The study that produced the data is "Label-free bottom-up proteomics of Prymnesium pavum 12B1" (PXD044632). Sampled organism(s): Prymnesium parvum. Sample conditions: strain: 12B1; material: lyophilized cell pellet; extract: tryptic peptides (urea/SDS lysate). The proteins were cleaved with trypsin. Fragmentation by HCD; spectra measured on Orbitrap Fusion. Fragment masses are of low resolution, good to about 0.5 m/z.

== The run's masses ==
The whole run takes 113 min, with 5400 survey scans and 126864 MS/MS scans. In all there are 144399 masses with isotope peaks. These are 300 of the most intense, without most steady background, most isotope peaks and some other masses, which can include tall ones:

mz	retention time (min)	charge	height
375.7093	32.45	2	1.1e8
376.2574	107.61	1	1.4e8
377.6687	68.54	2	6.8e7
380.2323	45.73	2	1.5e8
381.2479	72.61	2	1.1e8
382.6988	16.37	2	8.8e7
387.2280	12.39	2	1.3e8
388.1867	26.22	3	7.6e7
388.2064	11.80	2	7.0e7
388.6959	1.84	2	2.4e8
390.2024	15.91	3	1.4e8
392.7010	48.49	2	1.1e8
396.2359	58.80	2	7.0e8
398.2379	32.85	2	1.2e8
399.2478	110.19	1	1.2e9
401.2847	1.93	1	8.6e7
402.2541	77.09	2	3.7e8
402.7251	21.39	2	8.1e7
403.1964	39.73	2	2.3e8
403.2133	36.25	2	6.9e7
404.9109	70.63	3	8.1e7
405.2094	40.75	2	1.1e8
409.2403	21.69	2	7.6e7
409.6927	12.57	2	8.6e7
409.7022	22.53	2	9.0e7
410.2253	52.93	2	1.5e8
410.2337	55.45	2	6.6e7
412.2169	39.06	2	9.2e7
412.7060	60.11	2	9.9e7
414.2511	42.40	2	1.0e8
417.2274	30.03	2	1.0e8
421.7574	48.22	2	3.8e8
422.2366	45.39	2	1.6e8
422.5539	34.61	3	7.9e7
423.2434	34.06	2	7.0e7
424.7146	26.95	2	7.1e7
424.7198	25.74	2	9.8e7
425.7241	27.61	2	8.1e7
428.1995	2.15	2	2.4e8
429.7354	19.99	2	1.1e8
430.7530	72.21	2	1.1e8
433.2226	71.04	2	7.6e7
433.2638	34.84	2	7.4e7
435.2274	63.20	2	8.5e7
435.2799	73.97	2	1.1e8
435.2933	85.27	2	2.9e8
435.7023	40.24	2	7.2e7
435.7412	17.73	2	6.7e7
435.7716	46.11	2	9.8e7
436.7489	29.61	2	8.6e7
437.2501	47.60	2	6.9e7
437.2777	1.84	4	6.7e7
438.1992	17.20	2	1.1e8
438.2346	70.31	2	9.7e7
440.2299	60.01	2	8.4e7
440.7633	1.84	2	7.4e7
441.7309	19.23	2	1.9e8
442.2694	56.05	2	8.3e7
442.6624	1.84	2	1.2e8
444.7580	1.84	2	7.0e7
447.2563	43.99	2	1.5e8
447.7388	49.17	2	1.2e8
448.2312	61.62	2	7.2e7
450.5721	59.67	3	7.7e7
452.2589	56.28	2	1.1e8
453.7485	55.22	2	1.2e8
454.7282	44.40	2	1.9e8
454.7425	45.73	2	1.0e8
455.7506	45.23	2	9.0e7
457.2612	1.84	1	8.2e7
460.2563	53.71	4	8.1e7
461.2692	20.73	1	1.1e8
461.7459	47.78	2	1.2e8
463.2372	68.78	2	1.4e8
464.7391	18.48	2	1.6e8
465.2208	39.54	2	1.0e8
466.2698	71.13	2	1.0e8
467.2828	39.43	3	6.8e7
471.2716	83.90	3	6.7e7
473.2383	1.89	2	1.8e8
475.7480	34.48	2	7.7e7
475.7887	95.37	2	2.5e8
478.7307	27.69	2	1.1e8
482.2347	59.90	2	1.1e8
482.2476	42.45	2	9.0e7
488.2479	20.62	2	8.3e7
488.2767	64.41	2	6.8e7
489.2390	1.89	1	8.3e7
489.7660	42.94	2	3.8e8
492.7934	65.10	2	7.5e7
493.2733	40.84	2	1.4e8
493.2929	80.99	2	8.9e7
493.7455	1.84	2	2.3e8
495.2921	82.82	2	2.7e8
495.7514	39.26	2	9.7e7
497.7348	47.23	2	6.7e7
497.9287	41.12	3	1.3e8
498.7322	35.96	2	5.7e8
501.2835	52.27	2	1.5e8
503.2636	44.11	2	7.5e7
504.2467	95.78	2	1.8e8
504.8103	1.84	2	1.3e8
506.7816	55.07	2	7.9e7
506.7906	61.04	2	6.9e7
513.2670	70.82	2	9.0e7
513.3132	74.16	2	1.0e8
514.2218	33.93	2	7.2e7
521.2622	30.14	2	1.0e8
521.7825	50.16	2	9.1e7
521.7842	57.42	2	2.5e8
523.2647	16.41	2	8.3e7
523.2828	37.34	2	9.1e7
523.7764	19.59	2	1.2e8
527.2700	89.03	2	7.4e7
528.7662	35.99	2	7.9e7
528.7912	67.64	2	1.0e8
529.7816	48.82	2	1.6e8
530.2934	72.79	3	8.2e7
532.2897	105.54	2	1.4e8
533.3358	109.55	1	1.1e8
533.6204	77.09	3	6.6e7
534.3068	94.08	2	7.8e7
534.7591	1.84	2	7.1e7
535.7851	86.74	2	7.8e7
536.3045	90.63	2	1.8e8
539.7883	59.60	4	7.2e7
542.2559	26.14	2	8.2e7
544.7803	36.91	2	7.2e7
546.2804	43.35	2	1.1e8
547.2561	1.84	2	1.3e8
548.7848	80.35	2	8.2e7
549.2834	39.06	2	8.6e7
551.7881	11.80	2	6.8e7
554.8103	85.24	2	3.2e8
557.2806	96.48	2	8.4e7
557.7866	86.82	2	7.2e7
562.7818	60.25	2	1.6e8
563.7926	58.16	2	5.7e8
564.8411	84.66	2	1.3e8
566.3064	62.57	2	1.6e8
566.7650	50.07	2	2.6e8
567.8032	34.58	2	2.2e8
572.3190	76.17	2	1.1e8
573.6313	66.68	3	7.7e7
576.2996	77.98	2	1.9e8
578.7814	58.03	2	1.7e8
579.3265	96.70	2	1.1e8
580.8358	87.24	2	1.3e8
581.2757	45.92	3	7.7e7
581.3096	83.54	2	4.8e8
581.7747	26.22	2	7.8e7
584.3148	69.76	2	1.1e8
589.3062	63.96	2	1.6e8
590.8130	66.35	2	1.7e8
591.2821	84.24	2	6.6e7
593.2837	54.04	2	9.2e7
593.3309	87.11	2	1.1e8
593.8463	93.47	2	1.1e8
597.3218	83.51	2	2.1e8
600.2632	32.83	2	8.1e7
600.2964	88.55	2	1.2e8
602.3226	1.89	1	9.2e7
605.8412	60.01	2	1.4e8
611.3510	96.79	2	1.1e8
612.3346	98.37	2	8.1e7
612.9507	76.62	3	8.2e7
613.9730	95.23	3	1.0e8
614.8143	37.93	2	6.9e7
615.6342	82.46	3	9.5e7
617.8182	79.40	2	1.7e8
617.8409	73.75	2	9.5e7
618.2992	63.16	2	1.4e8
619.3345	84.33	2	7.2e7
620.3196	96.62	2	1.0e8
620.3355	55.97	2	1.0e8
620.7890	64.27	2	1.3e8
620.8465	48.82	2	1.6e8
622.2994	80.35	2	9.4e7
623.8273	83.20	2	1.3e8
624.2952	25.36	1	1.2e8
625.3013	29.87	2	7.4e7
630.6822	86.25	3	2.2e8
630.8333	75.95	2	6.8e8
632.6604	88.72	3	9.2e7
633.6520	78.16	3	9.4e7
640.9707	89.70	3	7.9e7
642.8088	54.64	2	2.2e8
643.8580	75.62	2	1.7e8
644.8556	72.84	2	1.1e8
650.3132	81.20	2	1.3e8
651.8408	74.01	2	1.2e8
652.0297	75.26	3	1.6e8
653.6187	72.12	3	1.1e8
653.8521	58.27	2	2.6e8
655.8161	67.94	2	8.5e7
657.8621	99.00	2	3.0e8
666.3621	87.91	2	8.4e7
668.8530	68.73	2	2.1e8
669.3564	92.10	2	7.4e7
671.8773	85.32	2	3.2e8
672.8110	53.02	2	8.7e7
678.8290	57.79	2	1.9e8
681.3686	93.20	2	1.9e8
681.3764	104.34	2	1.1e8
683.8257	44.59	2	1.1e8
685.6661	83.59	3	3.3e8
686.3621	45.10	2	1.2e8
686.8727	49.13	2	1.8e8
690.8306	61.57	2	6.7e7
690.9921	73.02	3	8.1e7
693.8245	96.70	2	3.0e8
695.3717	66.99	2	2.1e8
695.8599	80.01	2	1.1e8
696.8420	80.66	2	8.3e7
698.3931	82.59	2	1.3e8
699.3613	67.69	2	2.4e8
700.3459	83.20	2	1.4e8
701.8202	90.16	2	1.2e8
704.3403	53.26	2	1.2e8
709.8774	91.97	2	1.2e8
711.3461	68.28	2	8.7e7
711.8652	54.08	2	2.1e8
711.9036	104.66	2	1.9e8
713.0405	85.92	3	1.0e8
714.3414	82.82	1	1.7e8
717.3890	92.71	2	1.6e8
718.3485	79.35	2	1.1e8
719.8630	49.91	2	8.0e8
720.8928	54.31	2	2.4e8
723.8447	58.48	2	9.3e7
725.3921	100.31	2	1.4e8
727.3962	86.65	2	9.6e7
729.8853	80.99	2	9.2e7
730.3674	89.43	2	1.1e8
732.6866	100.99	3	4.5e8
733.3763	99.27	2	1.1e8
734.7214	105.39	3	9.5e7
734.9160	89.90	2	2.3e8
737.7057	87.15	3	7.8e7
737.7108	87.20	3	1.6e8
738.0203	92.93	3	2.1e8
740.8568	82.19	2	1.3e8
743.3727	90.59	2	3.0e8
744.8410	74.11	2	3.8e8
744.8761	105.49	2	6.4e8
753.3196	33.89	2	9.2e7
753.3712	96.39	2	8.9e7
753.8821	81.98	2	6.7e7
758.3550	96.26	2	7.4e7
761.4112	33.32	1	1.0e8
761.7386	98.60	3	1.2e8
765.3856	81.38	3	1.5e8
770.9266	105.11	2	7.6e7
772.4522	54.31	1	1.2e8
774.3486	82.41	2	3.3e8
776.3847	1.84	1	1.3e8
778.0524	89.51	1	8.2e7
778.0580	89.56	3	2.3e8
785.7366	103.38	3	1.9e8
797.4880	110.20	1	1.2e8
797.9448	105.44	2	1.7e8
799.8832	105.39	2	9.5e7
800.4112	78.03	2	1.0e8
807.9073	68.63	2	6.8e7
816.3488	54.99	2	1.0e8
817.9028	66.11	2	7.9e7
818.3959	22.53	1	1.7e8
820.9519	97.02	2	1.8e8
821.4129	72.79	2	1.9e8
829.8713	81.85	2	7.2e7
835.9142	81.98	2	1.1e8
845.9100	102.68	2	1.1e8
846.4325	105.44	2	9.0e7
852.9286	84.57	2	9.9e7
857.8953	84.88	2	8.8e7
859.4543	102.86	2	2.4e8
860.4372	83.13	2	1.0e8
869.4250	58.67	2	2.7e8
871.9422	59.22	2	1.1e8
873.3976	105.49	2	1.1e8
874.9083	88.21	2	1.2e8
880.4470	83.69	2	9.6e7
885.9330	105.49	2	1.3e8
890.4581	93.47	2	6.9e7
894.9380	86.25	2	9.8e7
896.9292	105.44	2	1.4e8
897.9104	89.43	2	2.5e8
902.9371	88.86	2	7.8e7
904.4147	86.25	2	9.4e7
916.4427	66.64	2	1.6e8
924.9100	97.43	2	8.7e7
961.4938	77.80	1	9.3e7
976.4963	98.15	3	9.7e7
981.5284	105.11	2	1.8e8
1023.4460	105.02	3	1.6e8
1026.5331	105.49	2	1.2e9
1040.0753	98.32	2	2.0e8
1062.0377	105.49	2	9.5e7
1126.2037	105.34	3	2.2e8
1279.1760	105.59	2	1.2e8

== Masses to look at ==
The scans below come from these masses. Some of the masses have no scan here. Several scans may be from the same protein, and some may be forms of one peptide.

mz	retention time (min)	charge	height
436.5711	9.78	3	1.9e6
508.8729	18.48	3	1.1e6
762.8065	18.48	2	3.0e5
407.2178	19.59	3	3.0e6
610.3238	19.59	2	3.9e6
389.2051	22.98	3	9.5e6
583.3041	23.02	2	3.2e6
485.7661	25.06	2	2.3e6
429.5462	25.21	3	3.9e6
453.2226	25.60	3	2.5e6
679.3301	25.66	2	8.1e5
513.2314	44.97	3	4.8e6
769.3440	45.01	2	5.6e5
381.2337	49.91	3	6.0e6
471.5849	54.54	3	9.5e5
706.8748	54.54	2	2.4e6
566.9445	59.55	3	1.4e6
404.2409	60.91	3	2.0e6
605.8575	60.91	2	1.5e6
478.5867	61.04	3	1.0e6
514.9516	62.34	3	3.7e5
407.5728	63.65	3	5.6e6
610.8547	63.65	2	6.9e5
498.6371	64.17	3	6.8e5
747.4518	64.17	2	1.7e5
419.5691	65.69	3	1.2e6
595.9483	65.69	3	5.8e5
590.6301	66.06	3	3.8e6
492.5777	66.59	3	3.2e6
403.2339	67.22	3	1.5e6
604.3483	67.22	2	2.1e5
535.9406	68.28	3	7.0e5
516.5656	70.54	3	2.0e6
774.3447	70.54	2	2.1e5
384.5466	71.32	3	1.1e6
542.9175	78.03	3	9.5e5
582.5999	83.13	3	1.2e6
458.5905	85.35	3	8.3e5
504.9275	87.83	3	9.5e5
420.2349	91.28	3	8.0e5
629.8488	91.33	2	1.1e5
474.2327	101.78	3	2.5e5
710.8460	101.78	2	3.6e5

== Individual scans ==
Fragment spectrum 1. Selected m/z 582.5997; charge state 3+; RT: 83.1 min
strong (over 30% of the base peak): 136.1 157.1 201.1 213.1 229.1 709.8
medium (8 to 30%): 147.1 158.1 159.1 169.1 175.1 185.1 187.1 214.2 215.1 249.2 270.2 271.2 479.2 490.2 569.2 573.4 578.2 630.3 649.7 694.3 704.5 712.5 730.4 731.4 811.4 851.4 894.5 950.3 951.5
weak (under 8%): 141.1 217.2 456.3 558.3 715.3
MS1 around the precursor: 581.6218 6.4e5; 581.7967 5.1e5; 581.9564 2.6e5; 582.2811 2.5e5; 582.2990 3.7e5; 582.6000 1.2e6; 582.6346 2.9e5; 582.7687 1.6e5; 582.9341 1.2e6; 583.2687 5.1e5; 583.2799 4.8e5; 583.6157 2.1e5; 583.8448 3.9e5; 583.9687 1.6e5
Explained peaks:
147.1: y1 +K
704.5: y5
851.4: y6 +F
709.8: y11^2
229.1: b2 +DL
213.1: b4^2 +VP
201.1: a2
136.1: imm. Y
Leading candidate: DLVPDMSHFYEQHK [99%]
From: Succinate dehydrogenase [ubiquinone] iron-sulfur subunit, mitochondrial (AB1Y20_019508, A0AB34JW22)

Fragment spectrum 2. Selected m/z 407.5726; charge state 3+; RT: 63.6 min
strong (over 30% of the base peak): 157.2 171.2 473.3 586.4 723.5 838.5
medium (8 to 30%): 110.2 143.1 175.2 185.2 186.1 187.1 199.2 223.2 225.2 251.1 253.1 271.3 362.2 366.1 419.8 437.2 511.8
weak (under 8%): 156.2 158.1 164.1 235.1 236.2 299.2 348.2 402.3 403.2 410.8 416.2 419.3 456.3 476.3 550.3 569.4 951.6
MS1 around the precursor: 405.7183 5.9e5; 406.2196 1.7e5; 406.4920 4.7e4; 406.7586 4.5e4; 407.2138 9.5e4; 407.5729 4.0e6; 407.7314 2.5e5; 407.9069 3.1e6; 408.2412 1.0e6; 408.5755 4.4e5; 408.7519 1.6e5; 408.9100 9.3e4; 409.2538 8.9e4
Explained peaks:
175.2: y1 +R
416.2: y3 +QI
473.3: y4 +G
586.4: y5 +I
723.5: y6 +H
362.2: y6^2
838.5: y7 +D
419.8: y7^2
951.6: y8 +L
476.3: y8^2
511.8: y9^2 +A
199.2: b2 +VV
403.2: b8^2
157.2: y1-H2O
271.3: y2-NH3
456.3: y4-NH3
569.4: y5-NH3
410.8: y7-H2O^2
171.2: a2
110.2: imm. H
Leading candidate: VVALDHIGQIR [99%]
From: Uncharacterized protein (AB1Y20_010594, A0AB34IRV4)

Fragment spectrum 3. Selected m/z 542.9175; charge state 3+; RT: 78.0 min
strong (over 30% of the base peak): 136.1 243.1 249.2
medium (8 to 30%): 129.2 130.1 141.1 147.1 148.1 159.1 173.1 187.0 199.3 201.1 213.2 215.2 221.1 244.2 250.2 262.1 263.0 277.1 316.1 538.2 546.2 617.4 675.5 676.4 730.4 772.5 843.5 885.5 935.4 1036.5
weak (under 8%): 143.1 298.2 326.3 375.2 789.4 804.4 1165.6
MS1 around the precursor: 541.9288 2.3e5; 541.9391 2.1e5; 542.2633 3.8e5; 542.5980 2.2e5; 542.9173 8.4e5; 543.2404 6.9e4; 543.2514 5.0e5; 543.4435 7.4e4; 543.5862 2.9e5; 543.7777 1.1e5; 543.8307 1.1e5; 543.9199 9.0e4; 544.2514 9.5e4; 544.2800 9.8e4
Explained peaks:
147.1: y1 +K
262.1: y2 +D
375.2: y3 +L
538.2: y4 +Y
277.1: b2 +IY
129.2: y1-H2O
316.1: b3-H2O
249.2: a2
136.1: imm. Y
Leading candidate: IYGEETMQHYLDK [99%]
From: Calmodulin (AB1Y20_022751, A0AB34JJV4)

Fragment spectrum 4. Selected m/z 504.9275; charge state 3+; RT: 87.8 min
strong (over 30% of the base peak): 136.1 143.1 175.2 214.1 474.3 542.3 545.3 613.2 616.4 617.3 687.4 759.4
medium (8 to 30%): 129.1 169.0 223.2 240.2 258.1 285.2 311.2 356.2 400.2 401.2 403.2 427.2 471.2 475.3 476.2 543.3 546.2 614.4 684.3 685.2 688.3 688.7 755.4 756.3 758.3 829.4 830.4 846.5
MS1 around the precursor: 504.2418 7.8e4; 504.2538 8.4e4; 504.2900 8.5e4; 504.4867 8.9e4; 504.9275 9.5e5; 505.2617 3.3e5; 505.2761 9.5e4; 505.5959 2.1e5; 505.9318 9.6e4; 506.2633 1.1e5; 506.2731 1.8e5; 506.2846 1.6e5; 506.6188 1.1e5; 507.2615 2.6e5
Explained peaks:
175.2: y1 +R
474.3: y4 +VEA
545.3: y5 +A
616.4: y6 +A
687.4: y7 +A
758.3: y8 +A
829.4: y9 +A
143.1: b2 +AA
214.1: b3 +A
285.2: b4 +A
356.2: b5 +A
427.2: b6 +A
684.3: b9 +AAD
755.4: b10 +A
546.2: y5 iso1
688.3: y7 iso1
Leading candidate: AAAAAAAADAAAAAVEAR [99%]
From: Uncharacterized protein (AB1Y20_010845, A0AB34IRW9)

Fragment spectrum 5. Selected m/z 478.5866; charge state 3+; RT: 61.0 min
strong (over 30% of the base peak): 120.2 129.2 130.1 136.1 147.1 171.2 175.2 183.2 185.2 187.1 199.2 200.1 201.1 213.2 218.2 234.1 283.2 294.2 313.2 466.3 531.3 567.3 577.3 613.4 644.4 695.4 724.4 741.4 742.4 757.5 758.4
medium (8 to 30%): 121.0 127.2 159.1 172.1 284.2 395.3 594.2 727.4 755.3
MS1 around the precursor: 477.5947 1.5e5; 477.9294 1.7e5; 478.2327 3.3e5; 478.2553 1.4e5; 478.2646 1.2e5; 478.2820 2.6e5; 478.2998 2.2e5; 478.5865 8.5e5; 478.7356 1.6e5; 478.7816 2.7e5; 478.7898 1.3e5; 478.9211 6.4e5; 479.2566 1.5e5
Explained peaks:
147.1: y1 +K
294.2: y2 +F
395.3: y3 +T
466.3: y4 +A
594.2: y5 +Q
741.4: b6
644.4: b11^2
120.2: imm. F
159.1: imm. W
Leading candidate: VWRDPSVQATFK [99%]
From: Uncharacterized protein (AB1Y20_003966, A0AB34J8I8)

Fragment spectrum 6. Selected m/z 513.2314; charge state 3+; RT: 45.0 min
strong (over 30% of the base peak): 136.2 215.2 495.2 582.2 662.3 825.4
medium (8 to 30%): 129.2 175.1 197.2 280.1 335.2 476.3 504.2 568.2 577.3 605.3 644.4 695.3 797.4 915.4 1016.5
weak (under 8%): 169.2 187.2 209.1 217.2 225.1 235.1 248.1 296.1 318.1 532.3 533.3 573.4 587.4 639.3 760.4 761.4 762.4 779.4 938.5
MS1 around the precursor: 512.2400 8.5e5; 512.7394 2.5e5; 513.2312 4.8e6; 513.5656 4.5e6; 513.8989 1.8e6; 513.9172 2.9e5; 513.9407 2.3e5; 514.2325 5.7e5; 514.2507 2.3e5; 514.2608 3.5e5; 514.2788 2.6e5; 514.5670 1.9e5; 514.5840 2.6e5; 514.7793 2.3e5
Explained peaks:
175.1: y1 +R
335.2: y2 +C[Carbamidomethyl]
495.2: y3 +C[Carbamidomethyl]
248.1: y3^2
582.2: y4 +S
695.3: y5 +L
915.4: y7 +GY
1016.5: y8 +T
577.3: y9^2 +H
318.1: y2-NH3
568.2: y9-H2O^2
639.3: y11-H2O^2
225.1: b2-H2O
296.1: b3-H2O
504.2: b5-H2O
605.3: b6-H2O
825.4: b8-H2O
938.5: b9-H2O
215.2: a2
136.2: imm. Y
Leading candidate: ELAAHTGYLSC[Carbamidomethyl]C[Carbamidomethyl]R [99%]
From: Guanine nucleotide-binding protein subunit beta (AB1Y20_002127, A0AB34J882)

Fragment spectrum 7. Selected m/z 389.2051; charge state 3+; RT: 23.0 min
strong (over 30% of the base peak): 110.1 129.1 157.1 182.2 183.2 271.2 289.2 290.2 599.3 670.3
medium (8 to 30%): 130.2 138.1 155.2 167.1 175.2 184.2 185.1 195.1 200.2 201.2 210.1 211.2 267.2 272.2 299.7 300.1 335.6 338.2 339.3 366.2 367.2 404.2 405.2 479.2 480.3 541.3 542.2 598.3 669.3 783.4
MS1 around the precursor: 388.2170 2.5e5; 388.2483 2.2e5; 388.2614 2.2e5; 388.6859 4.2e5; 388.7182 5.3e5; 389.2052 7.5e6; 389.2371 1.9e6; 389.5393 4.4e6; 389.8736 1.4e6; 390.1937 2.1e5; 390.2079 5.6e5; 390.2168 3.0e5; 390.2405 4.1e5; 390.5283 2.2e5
Explained peaks:
175.2: y1 +R
289.2: y2 +N
404.2: y3 +D
541.3: y4 +H
598.3: y5 +G
299.7: y5^2
669.3: y6 +A
157.1: y1-H2O
210.1: b2-H2O
211.2: b2-NH3
267.2: b3-H2O
366.2: b4-H2O
200.2: a2
271.2: y4^2 or y2-H2O
110.1: imm. H
Leading candidate: QVGVLAGHDNR [99%]
From: Guanine nucleotide-binding protein subunit beta (AB1Y20_002127, A0AB34J882)

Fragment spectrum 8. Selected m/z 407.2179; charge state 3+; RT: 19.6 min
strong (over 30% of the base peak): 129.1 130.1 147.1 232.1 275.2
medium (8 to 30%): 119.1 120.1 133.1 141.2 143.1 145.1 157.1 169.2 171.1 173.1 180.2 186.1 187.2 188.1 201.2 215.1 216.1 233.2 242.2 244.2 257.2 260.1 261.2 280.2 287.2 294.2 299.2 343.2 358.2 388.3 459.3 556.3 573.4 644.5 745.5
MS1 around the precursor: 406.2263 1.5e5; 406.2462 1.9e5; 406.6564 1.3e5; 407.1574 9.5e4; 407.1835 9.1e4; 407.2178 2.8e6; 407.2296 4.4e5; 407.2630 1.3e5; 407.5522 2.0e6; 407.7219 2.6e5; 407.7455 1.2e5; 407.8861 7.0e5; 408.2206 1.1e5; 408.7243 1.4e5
Explained peaks:
147.1: y1 +K
275.2: y2 +K
388.3: y3 +I
459.3: y4 +A
573.4: y5 +N
287.2: y5^2
644.5: y6 +A
745.5: y7 +T
129.1: y1-H2O
257.2: y2-H2O
556.3: y5-NH3
358.2: b3-H2O
188.1: a2
Leading candidate: NTC[Carbamidomethyl]VTANAIKK [99%]
From: 60S ribosomal protein L17 (AB1Y20_017522, A0AB34JNP1)

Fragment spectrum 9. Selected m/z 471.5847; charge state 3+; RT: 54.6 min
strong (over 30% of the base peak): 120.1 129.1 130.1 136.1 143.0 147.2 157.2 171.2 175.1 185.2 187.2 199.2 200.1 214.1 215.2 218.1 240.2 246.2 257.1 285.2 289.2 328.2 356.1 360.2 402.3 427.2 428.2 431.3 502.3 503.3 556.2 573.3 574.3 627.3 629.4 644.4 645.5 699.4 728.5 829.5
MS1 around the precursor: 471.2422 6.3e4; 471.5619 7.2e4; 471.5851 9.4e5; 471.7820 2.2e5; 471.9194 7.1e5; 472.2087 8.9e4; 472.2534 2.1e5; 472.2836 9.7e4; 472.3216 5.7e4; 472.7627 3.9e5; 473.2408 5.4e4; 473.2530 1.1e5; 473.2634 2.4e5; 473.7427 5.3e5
Explained peaks:
147.2: y1 +K
218.1: y2 +A
289.2: y3 +A
360.2: y4 +A
431.3: y5 +A
502.3: y6 +A
573.3: y7 +A
644.4: y8 +A
171.2: b2 +VA
427.2: b4 +QQ
556.2: b5 +E
627.3: b6 +A
129.1: y1-H2O
143.0: a2
Leading candidate: VAQQEAAAAAAAAAAK [99%]
From: 50S ribosomal protein L9, chloroplastic (AB1Y20_011121, A0AB34INN8)

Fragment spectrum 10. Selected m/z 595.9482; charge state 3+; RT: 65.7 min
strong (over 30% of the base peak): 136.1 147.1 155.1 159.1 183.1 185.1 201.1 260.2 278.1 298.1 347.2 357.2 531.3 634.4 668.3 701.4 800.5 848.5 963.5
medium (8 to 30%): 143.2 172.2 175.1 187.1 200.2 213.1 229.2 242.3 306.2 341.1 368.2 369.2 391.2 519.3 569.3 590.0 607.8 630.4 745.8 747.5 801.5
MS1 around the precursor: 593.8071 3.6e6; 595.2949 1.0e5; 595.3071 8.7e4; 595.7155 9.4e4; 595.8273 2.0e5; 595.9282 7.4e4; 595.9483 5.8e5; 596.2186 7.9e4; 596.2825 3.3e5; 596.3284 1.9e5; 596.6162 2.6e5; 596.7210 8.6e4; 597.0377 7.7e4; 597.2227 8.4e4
Explained peaks:
147.1: y1 +K
260.2: y2 +L
347.2: y3 +S
519.3: y5 +TA
747.5: y7 +ID
848.5: y8 +T
963.5: y9 +D
607.8: y11^2 +NH
200.2: b2 +QA
242.3: y2-H2O
183.1: b2-NH3
298.1: b3-NH3
368.2: b4-H2O
369.2: b4-NH3
668.3: b6-H2O
172.2: a2
634.4: y6 or b11^2
590.0: prec-H2O^3
159.1: imm. W
Leading candidate: QADAWNHDTIDTASLK [99%]
From: Myosin motor domain-containing protein (AB1Y20_003988, A0AB34J8H1)

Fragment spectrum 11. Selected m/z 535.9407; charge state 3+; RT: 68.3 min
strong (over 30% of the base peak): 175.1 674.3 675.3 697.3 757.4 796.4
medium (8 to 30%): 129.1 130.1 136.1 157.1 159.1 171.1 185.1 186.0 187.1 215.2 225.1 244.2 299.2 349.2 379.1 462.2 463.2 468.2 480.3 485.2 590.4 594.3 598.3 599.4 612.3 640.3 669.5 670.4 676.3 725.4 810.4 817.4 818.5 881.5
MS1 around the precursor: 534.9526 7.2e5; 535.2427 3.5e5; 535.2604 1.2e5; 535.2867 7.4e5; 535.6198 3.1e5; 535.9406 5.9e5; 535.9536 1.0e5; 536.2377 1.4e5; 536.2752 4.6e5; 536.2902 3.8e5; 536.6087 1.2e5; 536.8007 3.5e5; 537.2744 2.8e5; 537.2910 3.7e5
Explained peaks:
175.1: y1 +R
379.1: y3 +GF
480.3: y4 +T
640.3: y5 +C[Carbamidomethyl]
697.3: y6 +G
349.2: y6^2
810.4: y7 +L
881.5: y8 +A
468.2: b4
612.3: b6 +GS
725.4: b7 +L
796.4: b8 +A
157.1: y1-H2O
462.2: y4-H2O
594.3: b6-H2O
Leading candidate: VRPDGSLALGC[Carbamidomethyl]TGFR [99%]
From: Protein kinase domain-containing protein (AB1Y20_015849, A0AB34K454)

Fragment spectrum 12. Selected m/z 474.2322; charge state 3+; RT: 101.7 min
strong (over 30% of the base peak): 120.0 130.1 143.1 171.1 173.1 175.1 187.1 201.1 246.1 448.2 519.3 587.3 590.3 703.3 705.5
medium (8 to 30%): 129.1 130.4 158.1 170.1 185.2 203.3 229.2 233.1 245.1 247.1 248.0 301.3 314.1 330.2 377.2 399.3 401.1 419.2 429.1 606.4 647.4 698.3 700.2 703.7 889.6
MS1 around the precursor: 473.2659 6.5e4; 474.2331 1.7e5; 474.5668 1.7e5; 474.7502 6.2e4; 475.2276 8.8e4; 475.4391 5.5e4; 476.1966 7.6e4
Explained peaks:
175.1: y1 +R
246.1: y2 +A
377.2: y3 +M
448.2: y4 +A
519.3: y5 +A
590.3: y6 +A
703.3: y7 +L
889.6: y9 +DA
201.1: b2 +TV
330.2: b3 +E
401.1: b4 +A
647.4: b6 +MD
158.1: y1-NH3
229.2: y2-NH3
173.1: a2
Leading candidate: TVEAMDALAAAMAR [99%]
From: Protein kinase domain-containing protein (AB1Y20_015849, A0AB34K454)

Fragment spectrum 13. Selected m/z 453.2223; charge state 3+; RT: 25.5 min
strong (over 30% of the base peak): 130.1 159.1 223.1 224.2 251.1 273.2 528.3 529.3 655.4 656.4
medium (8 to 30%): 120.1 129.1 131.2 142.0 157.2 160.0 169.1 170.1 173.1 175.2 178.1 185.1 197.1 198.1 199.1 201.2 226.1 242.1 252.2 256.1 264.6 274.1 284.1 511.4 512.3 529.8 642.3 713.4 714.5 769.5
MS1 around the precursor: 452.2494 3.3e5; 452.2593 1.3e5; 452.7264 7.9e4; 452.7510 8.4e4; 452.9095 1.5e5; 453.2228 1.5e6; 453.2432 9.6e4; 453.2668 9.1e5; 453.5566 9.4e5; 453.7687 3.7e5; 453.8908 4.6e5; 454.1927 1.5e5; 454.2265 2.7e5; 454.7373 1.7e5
Explained peaks:
175.2: y1 +R
528.3: y4 +PQK
264.6: y4^2
642.3: y5 +N
713.4: y6 +A
157.2: y1-H2O
511.4: y4-NH3
284.1: b2-NH3
273.2: a2
159.1: imm. W
Leading candidate: NWGSAEANPQKR [90%]
From: YABBY protein C-terminal domain-containing protein (AB1Y20_002657, A0AB34J975)

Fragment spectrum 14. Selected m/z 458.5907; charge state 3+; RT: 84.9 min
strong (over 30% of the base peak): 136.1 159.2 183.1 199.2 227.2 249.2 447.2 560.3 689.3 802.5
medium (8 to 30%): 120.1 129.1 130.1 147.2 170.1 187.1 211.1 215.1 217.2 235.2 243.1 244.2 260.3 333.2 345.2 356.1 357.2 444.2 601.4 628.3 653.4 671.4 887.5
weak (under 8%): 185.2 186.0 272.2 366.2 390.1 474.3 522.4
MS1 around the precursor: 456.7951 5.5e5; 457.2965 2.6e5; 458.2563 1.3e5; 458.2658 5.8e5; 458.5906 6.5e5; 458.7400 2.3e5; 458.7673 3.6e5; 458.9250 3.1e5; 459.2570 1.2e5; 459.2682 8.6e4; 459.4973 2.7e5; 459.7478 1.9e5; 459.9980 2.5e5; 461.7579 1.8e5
Explained peaks:
147.2: y1 +K
260.3: y2 +L
522.4: y4 +YV
653.4: y5 +M
887.5: y7 +PH
444.2: y7^2
244.2: b4^2
129.1: y1-H2O
130.1: y1-NH3
243.1: y2-NH3
356.1: b3-H2O
249.2: a2
136.1: imm. Y
Leading candidate: IYPLPHMYVLK [98%]
From: Succinate dehydrogenase [ubiquinone] iron-sulfur subunit, mitochondrial (AB1Y20_019508, A0AB34JW22)

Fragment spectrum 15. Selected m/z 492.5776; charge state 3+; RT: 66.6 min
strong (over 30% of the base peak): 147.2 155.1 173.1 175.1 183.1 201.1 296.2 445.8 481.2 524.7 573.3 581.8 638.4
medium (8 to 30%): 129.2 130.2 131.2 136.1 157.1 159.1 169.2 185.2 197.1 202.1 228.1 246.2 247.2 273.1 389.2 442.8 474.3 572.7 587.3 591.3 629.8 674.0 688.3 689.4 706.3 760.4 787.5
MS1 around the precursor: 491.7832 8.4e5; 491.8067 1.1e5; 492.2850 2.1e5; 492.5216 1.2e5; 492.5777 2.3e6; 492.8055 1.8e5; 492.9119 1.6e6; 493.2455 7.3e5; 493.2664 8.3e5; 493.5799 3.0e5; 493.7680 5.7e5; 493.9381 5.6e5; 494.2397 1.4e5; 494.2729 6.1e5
Explained peaks:
175.1: y1 +R
591.3: y4 +EMR
706.3: y5 +D
389.2: y6^2 +A
445.8: y7^2 +L
481.2: y8^2 +A
524.7: y9^2 +S
581.8: y10^2 +N
638.4: y11^2 +L
674.0: y12^2 +A
201.1: b2 +EA
573.3: b11^2
157.1: y1-H2O
688.3: y5-H2O
689.4: y5-NH3
183.1: b2-H2O
173.1: a2
296.2: b3-H2O or y4^2
Leading candidate: EALNSALADEMRR [99%]
From: Pyruvate dehydrogenase E1 component subunit beta (AB1Y20_019886, A0AB34JWF9)

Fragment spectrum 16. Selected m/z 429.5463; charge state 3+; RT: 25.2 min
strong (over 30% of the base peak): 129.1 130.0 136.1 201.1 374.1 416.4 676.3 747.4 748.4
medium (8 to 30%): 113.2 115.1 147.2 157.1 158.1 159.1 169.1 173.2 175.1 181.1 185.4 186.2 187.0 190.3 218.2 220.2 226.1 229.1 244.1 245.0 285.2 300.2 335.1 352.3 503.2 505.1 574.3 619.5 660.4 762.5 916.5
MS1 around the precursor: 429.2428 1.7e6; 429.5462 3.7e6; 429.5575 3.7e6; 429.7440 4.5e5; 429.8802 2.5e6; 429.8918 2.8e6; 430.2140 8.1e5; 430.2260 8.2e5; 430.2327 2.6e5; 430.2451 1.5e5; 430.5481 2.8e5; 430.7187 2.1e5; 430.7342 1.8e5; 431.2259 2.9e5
Explained peaks:
175.1: y1 +R
159.1: y3^2 +AA
374.1: y4 +G
916.5: y10
201.1: b2 +AE
157.1: y1-H2O
229.1: y2-NH3
173.2: a2
300.2: b3 or y3-NH3
Leading candidate: AEVAEEAAAAGAAR [40%]; EQGTAAPSADALR [10%]

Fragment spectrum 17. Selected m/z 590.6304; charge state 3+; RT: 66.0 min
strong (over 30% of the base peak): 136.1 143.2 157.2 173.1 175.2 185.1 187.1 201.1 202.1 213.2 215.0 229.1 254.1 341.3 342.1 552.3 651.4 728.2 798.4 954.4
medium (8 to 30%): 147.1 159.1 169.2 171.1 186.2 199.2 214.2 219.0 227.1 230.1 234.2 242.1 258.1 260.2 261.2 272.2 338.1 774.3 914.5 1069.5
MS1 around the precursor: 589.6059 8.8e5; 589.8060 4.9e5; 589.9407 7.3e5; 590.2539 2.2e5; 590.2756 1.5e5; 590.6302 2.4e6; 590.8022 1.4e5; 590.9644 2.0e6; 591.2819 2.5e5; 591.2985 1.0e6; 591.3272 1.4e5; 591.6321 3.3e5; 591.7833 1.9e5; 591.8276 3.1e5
Explained peaks: none made
Leading candidate: none found

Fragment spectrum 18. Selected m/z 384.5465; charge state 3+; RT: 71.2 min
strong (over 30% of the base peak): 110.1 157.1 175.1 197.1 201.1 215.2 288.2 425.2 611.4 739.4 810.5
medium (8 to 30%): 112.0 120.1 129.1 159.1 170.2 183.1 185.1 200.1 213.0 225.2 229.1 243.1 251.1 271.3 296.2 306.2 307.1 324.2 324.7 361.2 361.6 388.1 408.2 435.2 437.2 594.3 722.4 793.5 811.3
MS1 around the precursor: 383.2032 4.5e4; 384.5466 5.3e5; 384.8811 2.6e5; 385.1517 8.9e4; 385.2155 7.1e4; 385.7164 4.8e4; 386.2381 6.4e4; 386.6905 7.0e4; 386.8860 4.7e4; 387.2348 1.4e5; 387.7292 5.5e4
Explained peaks:
175.1: y1 +R
288.2: y2 +L
425.2: y3 +H
611.4: y4 +W
306.2: y4^2
739.4: y5 +Q
810.5: y6 +A
229.1: b2 +VE
271.3: b5^2 +LAQ
157.1: y1-H2O
408.2: y3-NH3
594.3: y4-NH3
722.4: y5-NH3
324.2: b3-H2O
201.1: a2
110.1: imm. H
159.1: imm. W
811.3: y6 iso1
Leading candidate: VELAQWHLR [99%]
From: Calmodulin (AB1Y20_022751, A0AB34JJV4)

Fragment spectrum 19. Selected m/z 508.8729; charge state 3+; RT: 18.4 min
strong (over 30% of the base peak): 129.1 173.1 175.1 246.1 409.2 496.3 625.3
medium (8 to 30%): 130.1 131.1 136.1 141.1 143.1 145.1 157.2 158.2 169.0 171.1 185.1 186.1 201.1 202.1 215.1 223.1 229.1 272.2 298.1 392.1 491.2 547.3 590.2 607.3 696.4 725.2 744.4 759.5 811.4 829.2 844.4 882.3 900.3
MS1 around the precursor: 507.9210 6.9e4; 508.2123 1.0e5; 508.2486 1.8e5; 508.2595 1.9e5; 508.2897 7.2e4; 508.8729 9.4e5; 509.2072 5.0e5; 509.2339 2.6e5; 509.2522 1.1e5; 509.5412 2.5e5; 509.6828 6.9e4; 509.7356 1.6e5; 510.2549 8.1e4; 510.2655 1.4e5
Explained peaks:
175.1: y1 +R
246.1: y2 +A
409.2: y3 +Y
496.3: y4 +S
625.3: y5 +E
696.4: y6 +A
590.2: y11^2
829.2: b8
900.3: b9 +A
157.2: y1-H2O
229.1: y2-NH3
607.3: y5-H2O
169.0: b2-NH3
158.2: a2 or y1-NH3
392.1: y7^2 or y3-NH3
136.1: imm. Y
Leading candidate: NAC[Carbamidomethyl]HGSDSAESYAR [99%]
From: Nucleoside diphosphate kinase-like domain-containing protein (AB1Y20_010493, A0AB34ISE4)

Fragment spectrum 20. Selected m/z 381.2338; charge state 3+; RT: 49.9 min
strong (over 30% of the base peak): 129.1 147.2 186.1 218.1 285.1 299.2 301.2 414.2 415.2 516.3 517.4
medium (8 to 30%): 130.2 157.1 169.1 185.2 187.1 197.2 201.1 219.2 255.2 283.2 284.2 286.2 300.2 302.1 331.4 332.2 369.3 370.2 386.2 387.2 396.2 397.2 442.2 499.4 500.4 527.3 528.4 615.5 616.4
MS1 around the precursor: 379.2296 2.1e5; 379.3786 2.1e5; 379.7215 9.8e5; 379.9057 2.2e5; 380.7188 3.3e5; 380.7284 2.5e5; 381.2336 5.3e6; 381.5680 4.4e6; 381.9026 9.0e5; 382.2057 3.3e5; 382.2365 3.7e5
Explained peaks: none made
Leading candidate: unidentified

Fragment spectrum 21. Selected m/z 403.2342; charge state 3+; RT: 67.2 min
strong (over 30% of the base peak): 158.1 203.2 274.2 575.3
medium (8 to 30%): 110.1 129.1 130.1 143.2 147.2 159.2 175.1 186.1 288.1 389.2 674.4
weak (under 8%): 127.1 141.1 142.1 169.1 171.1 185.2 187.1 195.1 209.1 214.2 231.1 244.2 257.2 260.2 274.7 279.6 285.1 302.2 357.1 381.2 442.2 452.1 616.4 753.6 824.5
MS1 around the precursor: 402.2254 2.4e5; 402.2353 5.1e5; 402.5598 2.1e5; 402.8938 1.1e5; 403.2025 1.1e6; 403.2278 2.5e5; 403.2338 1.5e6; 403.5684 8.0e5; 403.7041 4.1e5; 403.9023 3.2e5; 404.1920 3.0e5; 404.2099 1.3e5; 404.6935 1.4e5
Explained peaks:
147.2: y1 +K
260.2: y2 +L
616.4: y5 +GWL
824.5: y7 +AH
171.1: b2 +VA
285.1: b3 +N
129.1: y1-H2O
143.2: a2
257.2: a3
288.1: b6-NH3^2 or b6-H2O^2
110.1: imm. H
Leading candidate: VANVAHGWLLK [99%]
From: Calmodulin (AB1Y20_022751, A0AB34JJV4)

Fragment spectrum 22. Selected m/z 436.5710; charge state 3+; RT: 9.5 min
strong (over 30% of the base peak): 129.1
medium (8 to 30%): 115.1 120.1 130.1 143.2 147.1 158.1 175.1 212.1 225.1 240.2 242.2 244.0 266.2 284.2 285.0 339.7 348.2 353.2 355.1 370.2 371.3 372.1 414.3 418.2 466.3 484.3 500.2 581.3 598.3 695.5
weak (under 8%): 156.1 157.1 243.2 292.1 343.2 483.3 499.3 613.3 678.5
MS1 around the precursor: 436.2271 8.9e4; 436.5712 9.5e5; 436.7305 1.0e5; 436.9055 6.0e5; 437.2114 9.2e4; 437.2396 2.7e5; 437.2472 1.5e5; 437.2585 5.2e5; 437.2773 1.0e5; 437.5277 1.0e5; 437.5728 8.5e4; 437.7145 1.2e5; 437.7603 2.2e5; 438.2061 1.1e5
Explained peaks:
147.1: y1 +K
284.2: y2 +H
371.3: y3 +S
484.3: y4 +L
598.3: y5 +N
695.5: y6 +P
348.2: y6^2
242.2: b2 +IK
370.2: b3 +Q
499.3: b4 +E
613.3: b5 +N
129.1: y1-H2O
266.2: y2-H2O
466.3: y4-H2O
353.2: y3-H2O or b3-NH3
581.3: b10^2 or y5-NH3
Leading candidate: IKQENPNLSHK [99%]
From: YABBY protein C-terminal domain-containing protein (AB1Y20_002657, A0AB34J975)

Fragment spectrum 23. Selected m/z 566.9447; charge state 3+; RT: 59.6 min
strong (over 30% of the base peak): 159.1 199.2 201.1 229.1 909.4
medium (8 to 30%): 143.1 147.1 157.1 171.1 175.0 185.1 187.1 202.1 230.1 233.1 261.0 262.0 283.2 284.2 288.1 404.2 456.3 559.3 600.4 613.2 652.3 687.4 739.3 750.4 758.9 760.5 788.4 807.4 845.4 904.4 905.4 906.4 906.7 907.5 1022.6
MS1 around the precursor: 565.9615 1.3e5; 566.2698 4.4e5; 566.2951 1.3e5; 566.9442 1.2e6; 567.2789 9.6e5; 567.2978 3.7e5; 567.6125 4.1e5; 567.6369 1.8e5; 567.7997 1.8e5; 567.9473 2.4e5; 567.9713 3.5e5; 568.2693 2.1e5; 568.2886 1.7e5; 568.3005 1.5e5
Explained peaks:
147.1: y1 +K
284.2: y2 +H
283.2: y5^2 +LPA
652.3: y6 +S
613.2: y11^2
261.0: b2 +[Acetyl]-MS
456.3: b5-H2O
233.1: a2
Leading candidate: [Acetyl]-MSAAAYTHATSLPAHK [45%]
From: Chorein N-terminal domain-containing protein (AB1Y20_017297, A0AB34JL89), if the peptide is right

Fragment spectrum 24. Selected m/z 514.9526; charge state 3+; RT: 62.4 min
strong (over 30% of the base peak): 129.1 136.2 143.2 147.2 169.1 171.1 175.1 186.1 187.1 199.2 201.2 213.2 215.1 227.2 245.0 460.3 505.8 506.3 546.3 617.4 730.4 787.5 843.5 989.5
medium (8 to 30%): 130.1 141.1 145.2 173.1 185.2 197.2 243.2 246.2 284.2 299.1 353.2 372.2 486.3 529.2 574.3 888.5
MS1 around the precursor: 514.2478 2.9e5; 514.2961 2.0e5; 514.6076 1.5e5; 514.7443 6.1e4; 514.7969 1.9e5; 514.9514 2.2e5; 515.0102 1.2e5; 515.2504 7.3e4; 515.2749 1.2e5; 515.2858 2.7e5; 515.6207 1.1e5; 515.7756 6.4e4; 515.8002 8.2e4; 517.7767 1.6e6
Explained peaks:
175.1: y1 +R
529.2: y4 +LLK
888.5: y7 +DED
989.5: y8 +T
227.2: b2 +IL
185.2: b4^2 +AA
486.3: y8-H2O^2
199.2: a2
Leading candidate: ILAAGQTDEDLLKR [75%]
From: Uncharacterized protein (AB1Y20_021623, A0AB34JM46), if the peptide is right

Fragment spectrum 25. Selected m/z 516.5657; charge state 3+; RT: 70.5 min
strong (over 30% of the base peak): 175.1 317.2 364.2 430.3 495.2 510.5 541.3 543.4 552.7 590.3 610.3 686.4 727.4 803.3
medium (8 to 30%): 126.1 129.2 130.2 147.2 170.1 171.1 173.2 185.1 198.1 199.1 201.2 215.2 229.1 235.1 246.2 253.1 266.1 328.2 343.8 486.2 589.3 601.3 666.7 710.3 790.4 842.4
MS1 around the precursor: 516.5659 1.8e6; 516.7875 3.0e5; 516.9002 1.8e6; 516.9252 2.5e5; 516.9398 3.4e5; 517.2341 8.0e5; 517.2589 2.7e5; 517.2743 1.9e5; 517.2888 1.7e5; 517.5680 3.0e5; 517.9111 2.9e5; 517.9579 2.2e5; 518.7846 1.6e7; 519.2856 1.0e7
Explained peaks:
175.1: y1 +R
246.2: y2 +A
317.2: y3 +A
430.3: y4 +L
590.3: y5 +C[Carbamidomethyl]
727.4: y6 +H
364.2: y6^2
842.4: y7 +D
495.2: y8^2 +F
552.7: y9^2 +D
610.3: y10^2 +D
666.7: y11^2 +L
229.1: y2-NH3
486.2: y8-H2O^2
601.3: y10-H2O^2
198.1: b2-H2O
803.3: b7-H2O
710.3: y12^2 or y6-NH3
510.5: prec-H2O^3
Leading candidate: QSLDDFDHC[Carbamidomethyl]LAAR [99%]
From: Uncharacterized protein (AB1Y20_010594, A0AB34IRV4)

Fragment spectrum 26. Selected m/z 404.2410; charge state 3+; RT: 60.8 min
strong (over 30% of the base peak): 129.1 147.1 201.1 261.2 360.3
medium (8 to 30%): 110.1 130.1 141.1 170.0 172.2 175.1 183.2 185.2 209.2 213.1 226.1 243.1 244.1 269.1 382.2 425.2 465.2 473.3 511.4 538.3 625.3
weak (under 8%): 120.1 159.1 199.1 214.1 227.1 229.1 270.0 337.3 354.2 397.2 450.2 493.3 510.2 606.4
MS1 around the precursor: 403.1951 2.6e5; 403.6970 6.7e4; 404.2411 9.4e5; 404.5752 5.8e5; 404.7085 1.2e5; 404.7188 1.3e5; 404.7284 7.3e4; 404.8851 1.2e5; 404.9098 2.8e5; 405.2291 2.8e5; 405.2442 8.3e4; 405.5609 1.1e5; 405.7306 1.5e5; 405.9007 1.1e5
Explained peaks:
147.1: y1 +K
261.2: y2 +N
360.3: y3 +V
473.3: y4 +L
229.1: b2 +DL
511.4: b5 +KPG
625.3: b6 +N
129.1: y1-H2O
243.1: y2-H2O
244.1: y2-NH3
493.3: b5-H2O
201.1: a2
Leading candidate: DLKPGNLLVNK [99%]
From: Mitogen-activated protein kinase (AB1Y20_005789, A0AB34J0F1)

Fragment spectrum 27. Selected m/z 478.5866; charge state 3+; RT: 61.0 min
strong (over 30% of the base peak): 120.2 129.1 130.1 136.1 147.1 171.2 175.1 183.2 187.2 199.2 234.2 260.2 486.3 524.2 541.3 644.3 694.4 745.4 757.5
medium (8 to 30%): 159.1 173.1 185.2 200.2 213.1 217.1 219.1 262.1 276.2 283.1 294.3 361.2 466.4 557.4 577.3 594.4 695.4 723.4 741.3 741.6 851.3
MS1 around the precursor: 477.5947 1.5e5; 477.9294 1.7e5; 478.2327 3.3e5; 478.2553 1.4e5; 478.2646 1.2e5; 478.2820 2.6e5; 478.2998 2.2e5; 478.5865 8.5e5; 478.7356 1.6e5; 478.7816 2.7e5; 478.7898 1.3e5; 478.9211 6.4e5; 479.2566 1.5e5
The same precursor as scan 5 and at about the same time. Shared peaks include that scan's b6, b11^2, y1, y2, y4 and y5.
Explained peaks:
147.1: y1 +K
294.3: y2 +F
466.4: y4 +AT
594.4: y5 +Q
557.4: b4
741.3: b6 +PS
644.3: b11^2
129.1: y1-H2O
276.2: y2-H2O
577.3: y5-NH3
723.4: b6-H2O
120.2: imm. F
159.1: imm. W
Leading candidate: VWRDPSVQATFK [99%]
From: Uncharacterized protein (AB1Y20_003966, A0AB34J8I8)

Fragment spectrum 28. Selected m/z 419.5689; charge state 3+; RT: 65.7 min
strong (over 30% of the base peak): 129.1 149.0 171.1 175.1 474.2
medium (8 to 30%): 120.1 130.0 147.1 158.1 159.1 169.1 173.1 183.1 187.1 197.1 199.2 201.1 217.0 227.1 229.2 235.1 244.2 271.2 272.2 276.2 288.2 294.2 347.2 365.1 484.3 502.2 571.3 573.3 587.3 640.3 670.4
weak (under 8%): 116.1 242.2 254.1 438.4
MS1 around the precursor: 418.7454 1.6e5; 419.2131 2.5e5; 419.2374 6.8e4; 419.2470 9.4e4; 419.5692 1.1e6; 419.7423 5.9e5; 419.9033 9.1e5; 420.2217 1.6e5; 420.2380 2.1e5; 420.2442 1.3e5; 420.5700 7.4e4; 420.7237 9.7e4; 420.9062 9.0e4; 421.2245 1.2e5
Explained peaks:
175.1: y1 +R
288.2: y2 +L
474.2: y3 +W
573.3: y4 +V
670.4: y5 +P
242.2: b2 +IK
587.3: b5 +TDE
294.2: b5^2
271.2: y2-NH3
159.1: imm. W
Leading candidate: IKTDEPVWLR [99%]
From: Calmodulin (AB1Y20_022751, A0AB34JJV4)

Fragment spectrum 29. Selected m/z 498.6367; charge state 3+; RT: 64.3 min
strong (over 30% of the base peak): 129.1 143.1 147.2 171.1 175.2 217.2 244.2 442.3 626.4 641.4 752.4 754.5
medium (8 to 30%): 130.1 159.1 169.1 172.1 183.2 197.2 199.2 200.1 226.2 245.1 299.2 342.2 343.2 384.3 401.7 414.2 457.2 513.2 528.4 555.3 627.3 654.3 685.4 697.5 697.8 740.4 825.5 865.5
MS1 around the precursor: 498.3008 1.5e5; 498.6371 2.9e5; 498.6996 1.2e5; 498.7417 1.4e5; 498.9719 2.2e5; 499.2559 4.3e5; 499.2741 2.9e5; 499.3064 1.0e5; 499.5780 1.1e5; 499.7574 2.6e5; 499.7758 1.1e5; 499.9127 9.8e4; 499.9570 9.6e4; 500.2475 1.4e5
Explained peaks:
147.2: y1 +K
343.2: y3 +PV
528.4: y5 +NA
641.4: y6 +L
754.5: y7 +I
226.2: b2 +KP
513.2: b5 +STV
740.4: b7 +QV
129.1: y1-H2O
414.2: b4 or y4
Leading candidate: KPSTVQVILNAPVK [99%]
From: 50S ribosomal protein L9, chloroplastic (AB1Y20_011121, A0AB34INN8)

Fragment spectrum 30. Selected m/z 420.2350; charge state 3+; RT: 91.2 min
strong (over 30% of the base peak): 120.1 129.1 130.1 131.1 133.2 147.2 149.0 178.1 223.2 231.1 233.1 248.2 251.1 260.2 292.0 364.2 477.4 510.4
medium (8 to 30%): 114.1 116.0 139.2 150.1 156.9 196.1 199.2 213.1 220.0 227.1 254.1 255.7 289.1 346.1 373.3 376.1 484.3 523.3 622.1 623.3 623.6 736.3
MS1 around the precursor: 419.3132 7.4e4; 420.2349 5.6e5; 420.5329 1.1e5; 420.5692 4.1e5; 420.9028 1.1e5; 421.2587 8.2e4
Explained peaks:
147.2: y1 +K
260.2: y2 +L
373.3: y3 +L
510.4: y4 +H
255.7: y4^2
623.3: y5 +L
248.2: b2 +SC[Carbamidomethyl]
376.1: b3 +Q
523.3: b4 +F
129.1: y1-H2O
120.1: imm. F
Leading candidate: SC[Carbamidomethyl]QFLLHLLK [99%]
From: 60S ribosomal protein L17 (AB1Y20_017522, A0AB34JNP1)

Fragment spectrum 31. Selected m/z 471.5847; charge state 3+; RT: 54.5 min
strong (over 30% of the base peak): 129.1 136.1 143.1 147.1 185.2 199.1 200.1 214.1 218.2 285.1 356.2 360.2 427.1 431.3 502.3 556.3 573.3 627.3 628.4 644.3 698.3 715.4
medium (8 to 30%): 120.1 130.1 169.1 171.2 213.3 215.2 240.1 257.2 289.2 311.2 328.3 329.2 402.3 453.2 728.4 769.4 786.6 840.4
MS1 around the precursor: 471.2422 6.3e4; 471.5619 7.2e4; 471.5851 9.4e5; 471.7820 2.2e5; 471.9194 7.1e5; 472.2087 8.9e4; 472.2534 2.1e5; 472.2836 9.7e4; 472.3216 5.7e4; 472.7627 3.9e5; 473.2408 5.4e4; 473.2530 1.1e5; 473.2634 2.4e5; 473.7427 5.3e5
The same precursor as scan 9 and at about the same time. The peaks in common include scan 9's y1, y2, y3, y4, y5, y6, y7 and y8.
Explained peaks:
147.1: y1 +K
218.2: y2 +A
289.2: y3 +A
360.2: y4 +A
431.3: y5 +A
502.3: y6 +A
573.3: y7 +A
644.3: y8 +A
715.4: y9 +A
786.6: y10 +A
171.2: b2 +VA
427.1: b4 +QQ
556.3: b5 +E
627.3: b6 +A
698.3: b7 +A
769.4: b8 +A
840.4: b9 +A
129.1: y1-H2O
143.1: a2
Leading candidate: VAQQEAAAAAAAAAAK [99%]
From: 50S ribosomal protein L9, chloroplastic (AB1Y20_011121, A0AB34INN8)

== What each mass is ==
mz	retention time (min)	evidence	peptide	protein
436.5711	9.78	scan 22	IKQENPNLSHK	YABBY protein C-terminal domain-containing protein (A0AB34J975)
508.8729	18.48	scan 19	NAC[Carbamidomethyl]HGSDSAESYAR	Nucleoside diphosphate kinase-like domain-containing protein (A0AB34ISE4)
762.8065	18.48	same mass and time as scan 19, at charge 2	NAC[Carbamidomethyl]HGSDSAESYAR	Nucleoside diphosphate kinase-like domain-containing protein (A0AB34ISE4)
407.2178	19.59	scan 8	NTC[Carbamidomethyl]VTANAIKK	60S ribosomal protein L17 (A0AB34JNP1)
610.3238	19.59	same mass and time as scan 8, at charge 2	NTC[Carbamidomethyl]VTANAIKK	60S ribosomal protein L17 (A0AB34JNP1)
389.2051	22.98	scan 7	QVGVLAGHDNR	Guanine nucleotide-binding protein subunit beta (A0AB34J882)
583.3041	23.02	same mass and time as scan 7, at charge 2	QVGVLAGHDNR	Guanine nucleotide-binding protein subunit beta (A0AB34J882)
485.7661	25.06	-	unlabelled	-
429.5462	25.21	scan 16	AEVAEEAAAAGAAR (only a guess)	-
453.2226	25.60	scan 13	NWGSAEANPQKR	YABBY protein C-terminal domain-containing protein (A0AB34J975)
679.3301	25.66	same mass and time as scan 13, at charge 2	NWGSAEANPQKR	YABBY protein C-terminal domain-containing protein (A0AB34J975)
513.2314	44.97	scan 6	ELAAHTGYLSC[Carbamidomethyl]C[Carbamidomethyl]R	Guanine nucleotide-binding protein subunit beta (A0AB34J882)
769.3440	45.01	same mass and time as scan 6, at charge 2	ELAAHTGYLSC[Carbamidomethyl]C[Carbamidomethyl]R	Guanine nucleotide-binding protein subunit beta (A0AB34J882)
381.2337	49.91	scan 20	unlabelled	-
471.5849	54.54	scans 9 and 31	VAQQEAAAAAAAAAAK	50S ribosomal protein L9, chloroplastic (A0AB34INN8)
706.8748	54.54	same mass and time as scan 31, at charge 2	VAQQEAAAAAAAAAAK	50S ribosomal protein L9, chloroplastic (A0AB34INN8)
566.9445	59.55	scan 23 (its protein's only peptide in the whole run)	[Acetyl]-MSAAAYTHATSLPAHK (only a guess)	Chorein N-terminal domain-containing protein (A0AB34JL89), if the peptide is right (rests on one peptide)
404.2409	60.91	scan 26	DLKPGNLLVNK	Mitogen-activated protein kinase (A0AB34J0F1)
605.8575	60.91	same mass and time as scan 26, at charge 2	DLKPGNLLVNK	Mitogen-activated protein kinase (A0AB34J0F1)
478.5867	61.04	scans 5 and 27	VWRDPSVQATFK	Uncharacterized protein (A0AB34J8I8)
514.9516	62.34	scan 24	ILAAGQTDEDLLKR (uncertain)	Uncharacterized protein (A0AB34JM46), if the peptide is right
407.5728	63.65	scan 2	VVALDHIGQIR	Uncharacterized protein (A0AB34IRV4)
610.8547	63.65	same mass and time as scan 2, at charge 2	VVALDHIGQIR	Uncharacterized protein (A0AB34IRV4)
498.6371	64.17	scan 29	KPSTVQVILNAPVK	50S ribosomal protein L9, chloroplastic (A0AB34INN8)
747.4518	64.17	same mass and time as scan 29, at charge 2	KPSTVQVILNAPVK	50S ribosomal protein L9, chloroplastic (A0AB34INN8)
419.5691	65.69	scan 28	IKTDEPVWLR	Calmodulin (A0AB34JJV4)
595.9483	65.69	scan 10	QADAWNHDTIDTASLK	Myosin motor domain-containing protein (A0AB34J8H1)
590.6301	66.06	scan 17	unlabelled	-
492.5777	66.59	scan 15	EALNSALADEMRR	Pyruvate dehydrogenase E1 component subunit beta (A0AB34JWF9)
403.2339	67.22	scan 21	VANVAHGWLLK	Calmodulin (A0AB34JJV4)
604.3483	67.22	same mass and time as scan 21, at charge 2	VANVAHGWLLK	Calmodulin (A0AB34JJV4)
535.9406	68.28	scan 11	VRPDGSLALGC[Carbamidomethyl]TGFR	Protein kinase domain-containing protein (A0AB34K454)
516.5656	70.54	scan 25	QSLDDFDHC[Carbamidomethyl]LAAR	Uncharacterized protein (A0AB34IRV4)
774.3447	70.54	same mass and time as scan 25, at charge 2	QSLDDFDHC[Carbamidomethyl]LAAR	Uncharacterized protein (A0AB34IRV4)
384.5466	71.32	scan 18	VELAQWHLR	Calmodulin (A0AB34JJV4)
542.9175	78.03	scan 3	IYGEETMQHYLDK	Calmodulin (A0AB34JJV4)
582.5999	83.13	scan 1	DLVPDMSHFYEQHK	Succinate dehydrogenase [ubiquinone] iron-sulfur subunit, mitochondrial (A0AB34JW22)
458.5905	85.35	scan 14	IYPLPHMYVLK	Succinate dehydrogenase [ubiquinone] iron-sulfur subunit, mitochondrial (A0AB34JW22)
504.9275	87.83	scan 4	AAAAAAAADAAAAAVEAR	Uncharacterized protein (A0AB34IRW9)
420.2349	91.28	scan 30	SC[Carbamidomethyl]QFLLHLLK	60S ribosomal protein L17 (A0AB34JNP1)
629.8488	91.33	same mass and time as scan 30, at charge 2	SC[Carbamidomethyl]QFLLHLLK	60S ribosomal protein L17 (A0AB34JNP1)
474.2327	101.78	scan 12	TVEAMDALAAAMAR	Protein kinase domain-containing protein (A0AB34K454)
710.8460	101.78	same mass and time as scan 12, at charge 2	TVEAMDALAAAMAR	Protein kinase domain-containing protein (A0AB34K454)

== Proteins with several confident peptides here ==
- Scans 1 and 14: 2 peptides of Succinate dehydrogenase [ubiquinone] iron-sulfur subunit, mitochondrial (AB1Y20_019508, A0AB34JW22). These scans cover residues 119-143 of its 265 residues.
- Scans 2 and 25: 2 peptides of Uncharacterized protein (AB1Y20_010594, A0AB34IRV4). These scans cover residues 35-58 of its 326 residues.
- Scans 3, 18, 21 and 28: 4 peptides of Calmodulin (AB1Y20_022751, A0AB34JJV4). These scans cover residues 55-64, 163-175, 1222-1230 and 1241-1251 of its 1780 residues.
- Scans 6 and 7: 2 peptides of Guanine nucleotide-binding protein subunit beta (AB1Y20_002127, A0AB34J882). These scans cover residues 134-146 and 300-310 of its 336 residues.
- Scans 8 and 30: 2 peptides of 60S ribosomal protein L17 (AB1Y20_017522, A0AB34JNP1). These scans cover residues 28-38 and 87-96 of its 185 residues.
- Scans 9, 29 and 31: 2 peptides of 50S ribosomal protein L9, chloroplastic (AB1Y20_011121, A0AB34INN8). These scans cover residues 9-22 and 59-74 of its 165 residues.
- Scans 11 and 12: 2 peptides of Protein kinase domain-containing protein (AB1Y20_015849, A0AB34K454). These scans cover residues 446-459 and 778-792 of its 1267 residues.
- Scans 13 and 22: 2 peptides of YABBY protein C-terminal domain-containing protein (AB1Y20_002657, A0AB34J975). These scans cover residues 280-290 and 299-310 of its 379 residues.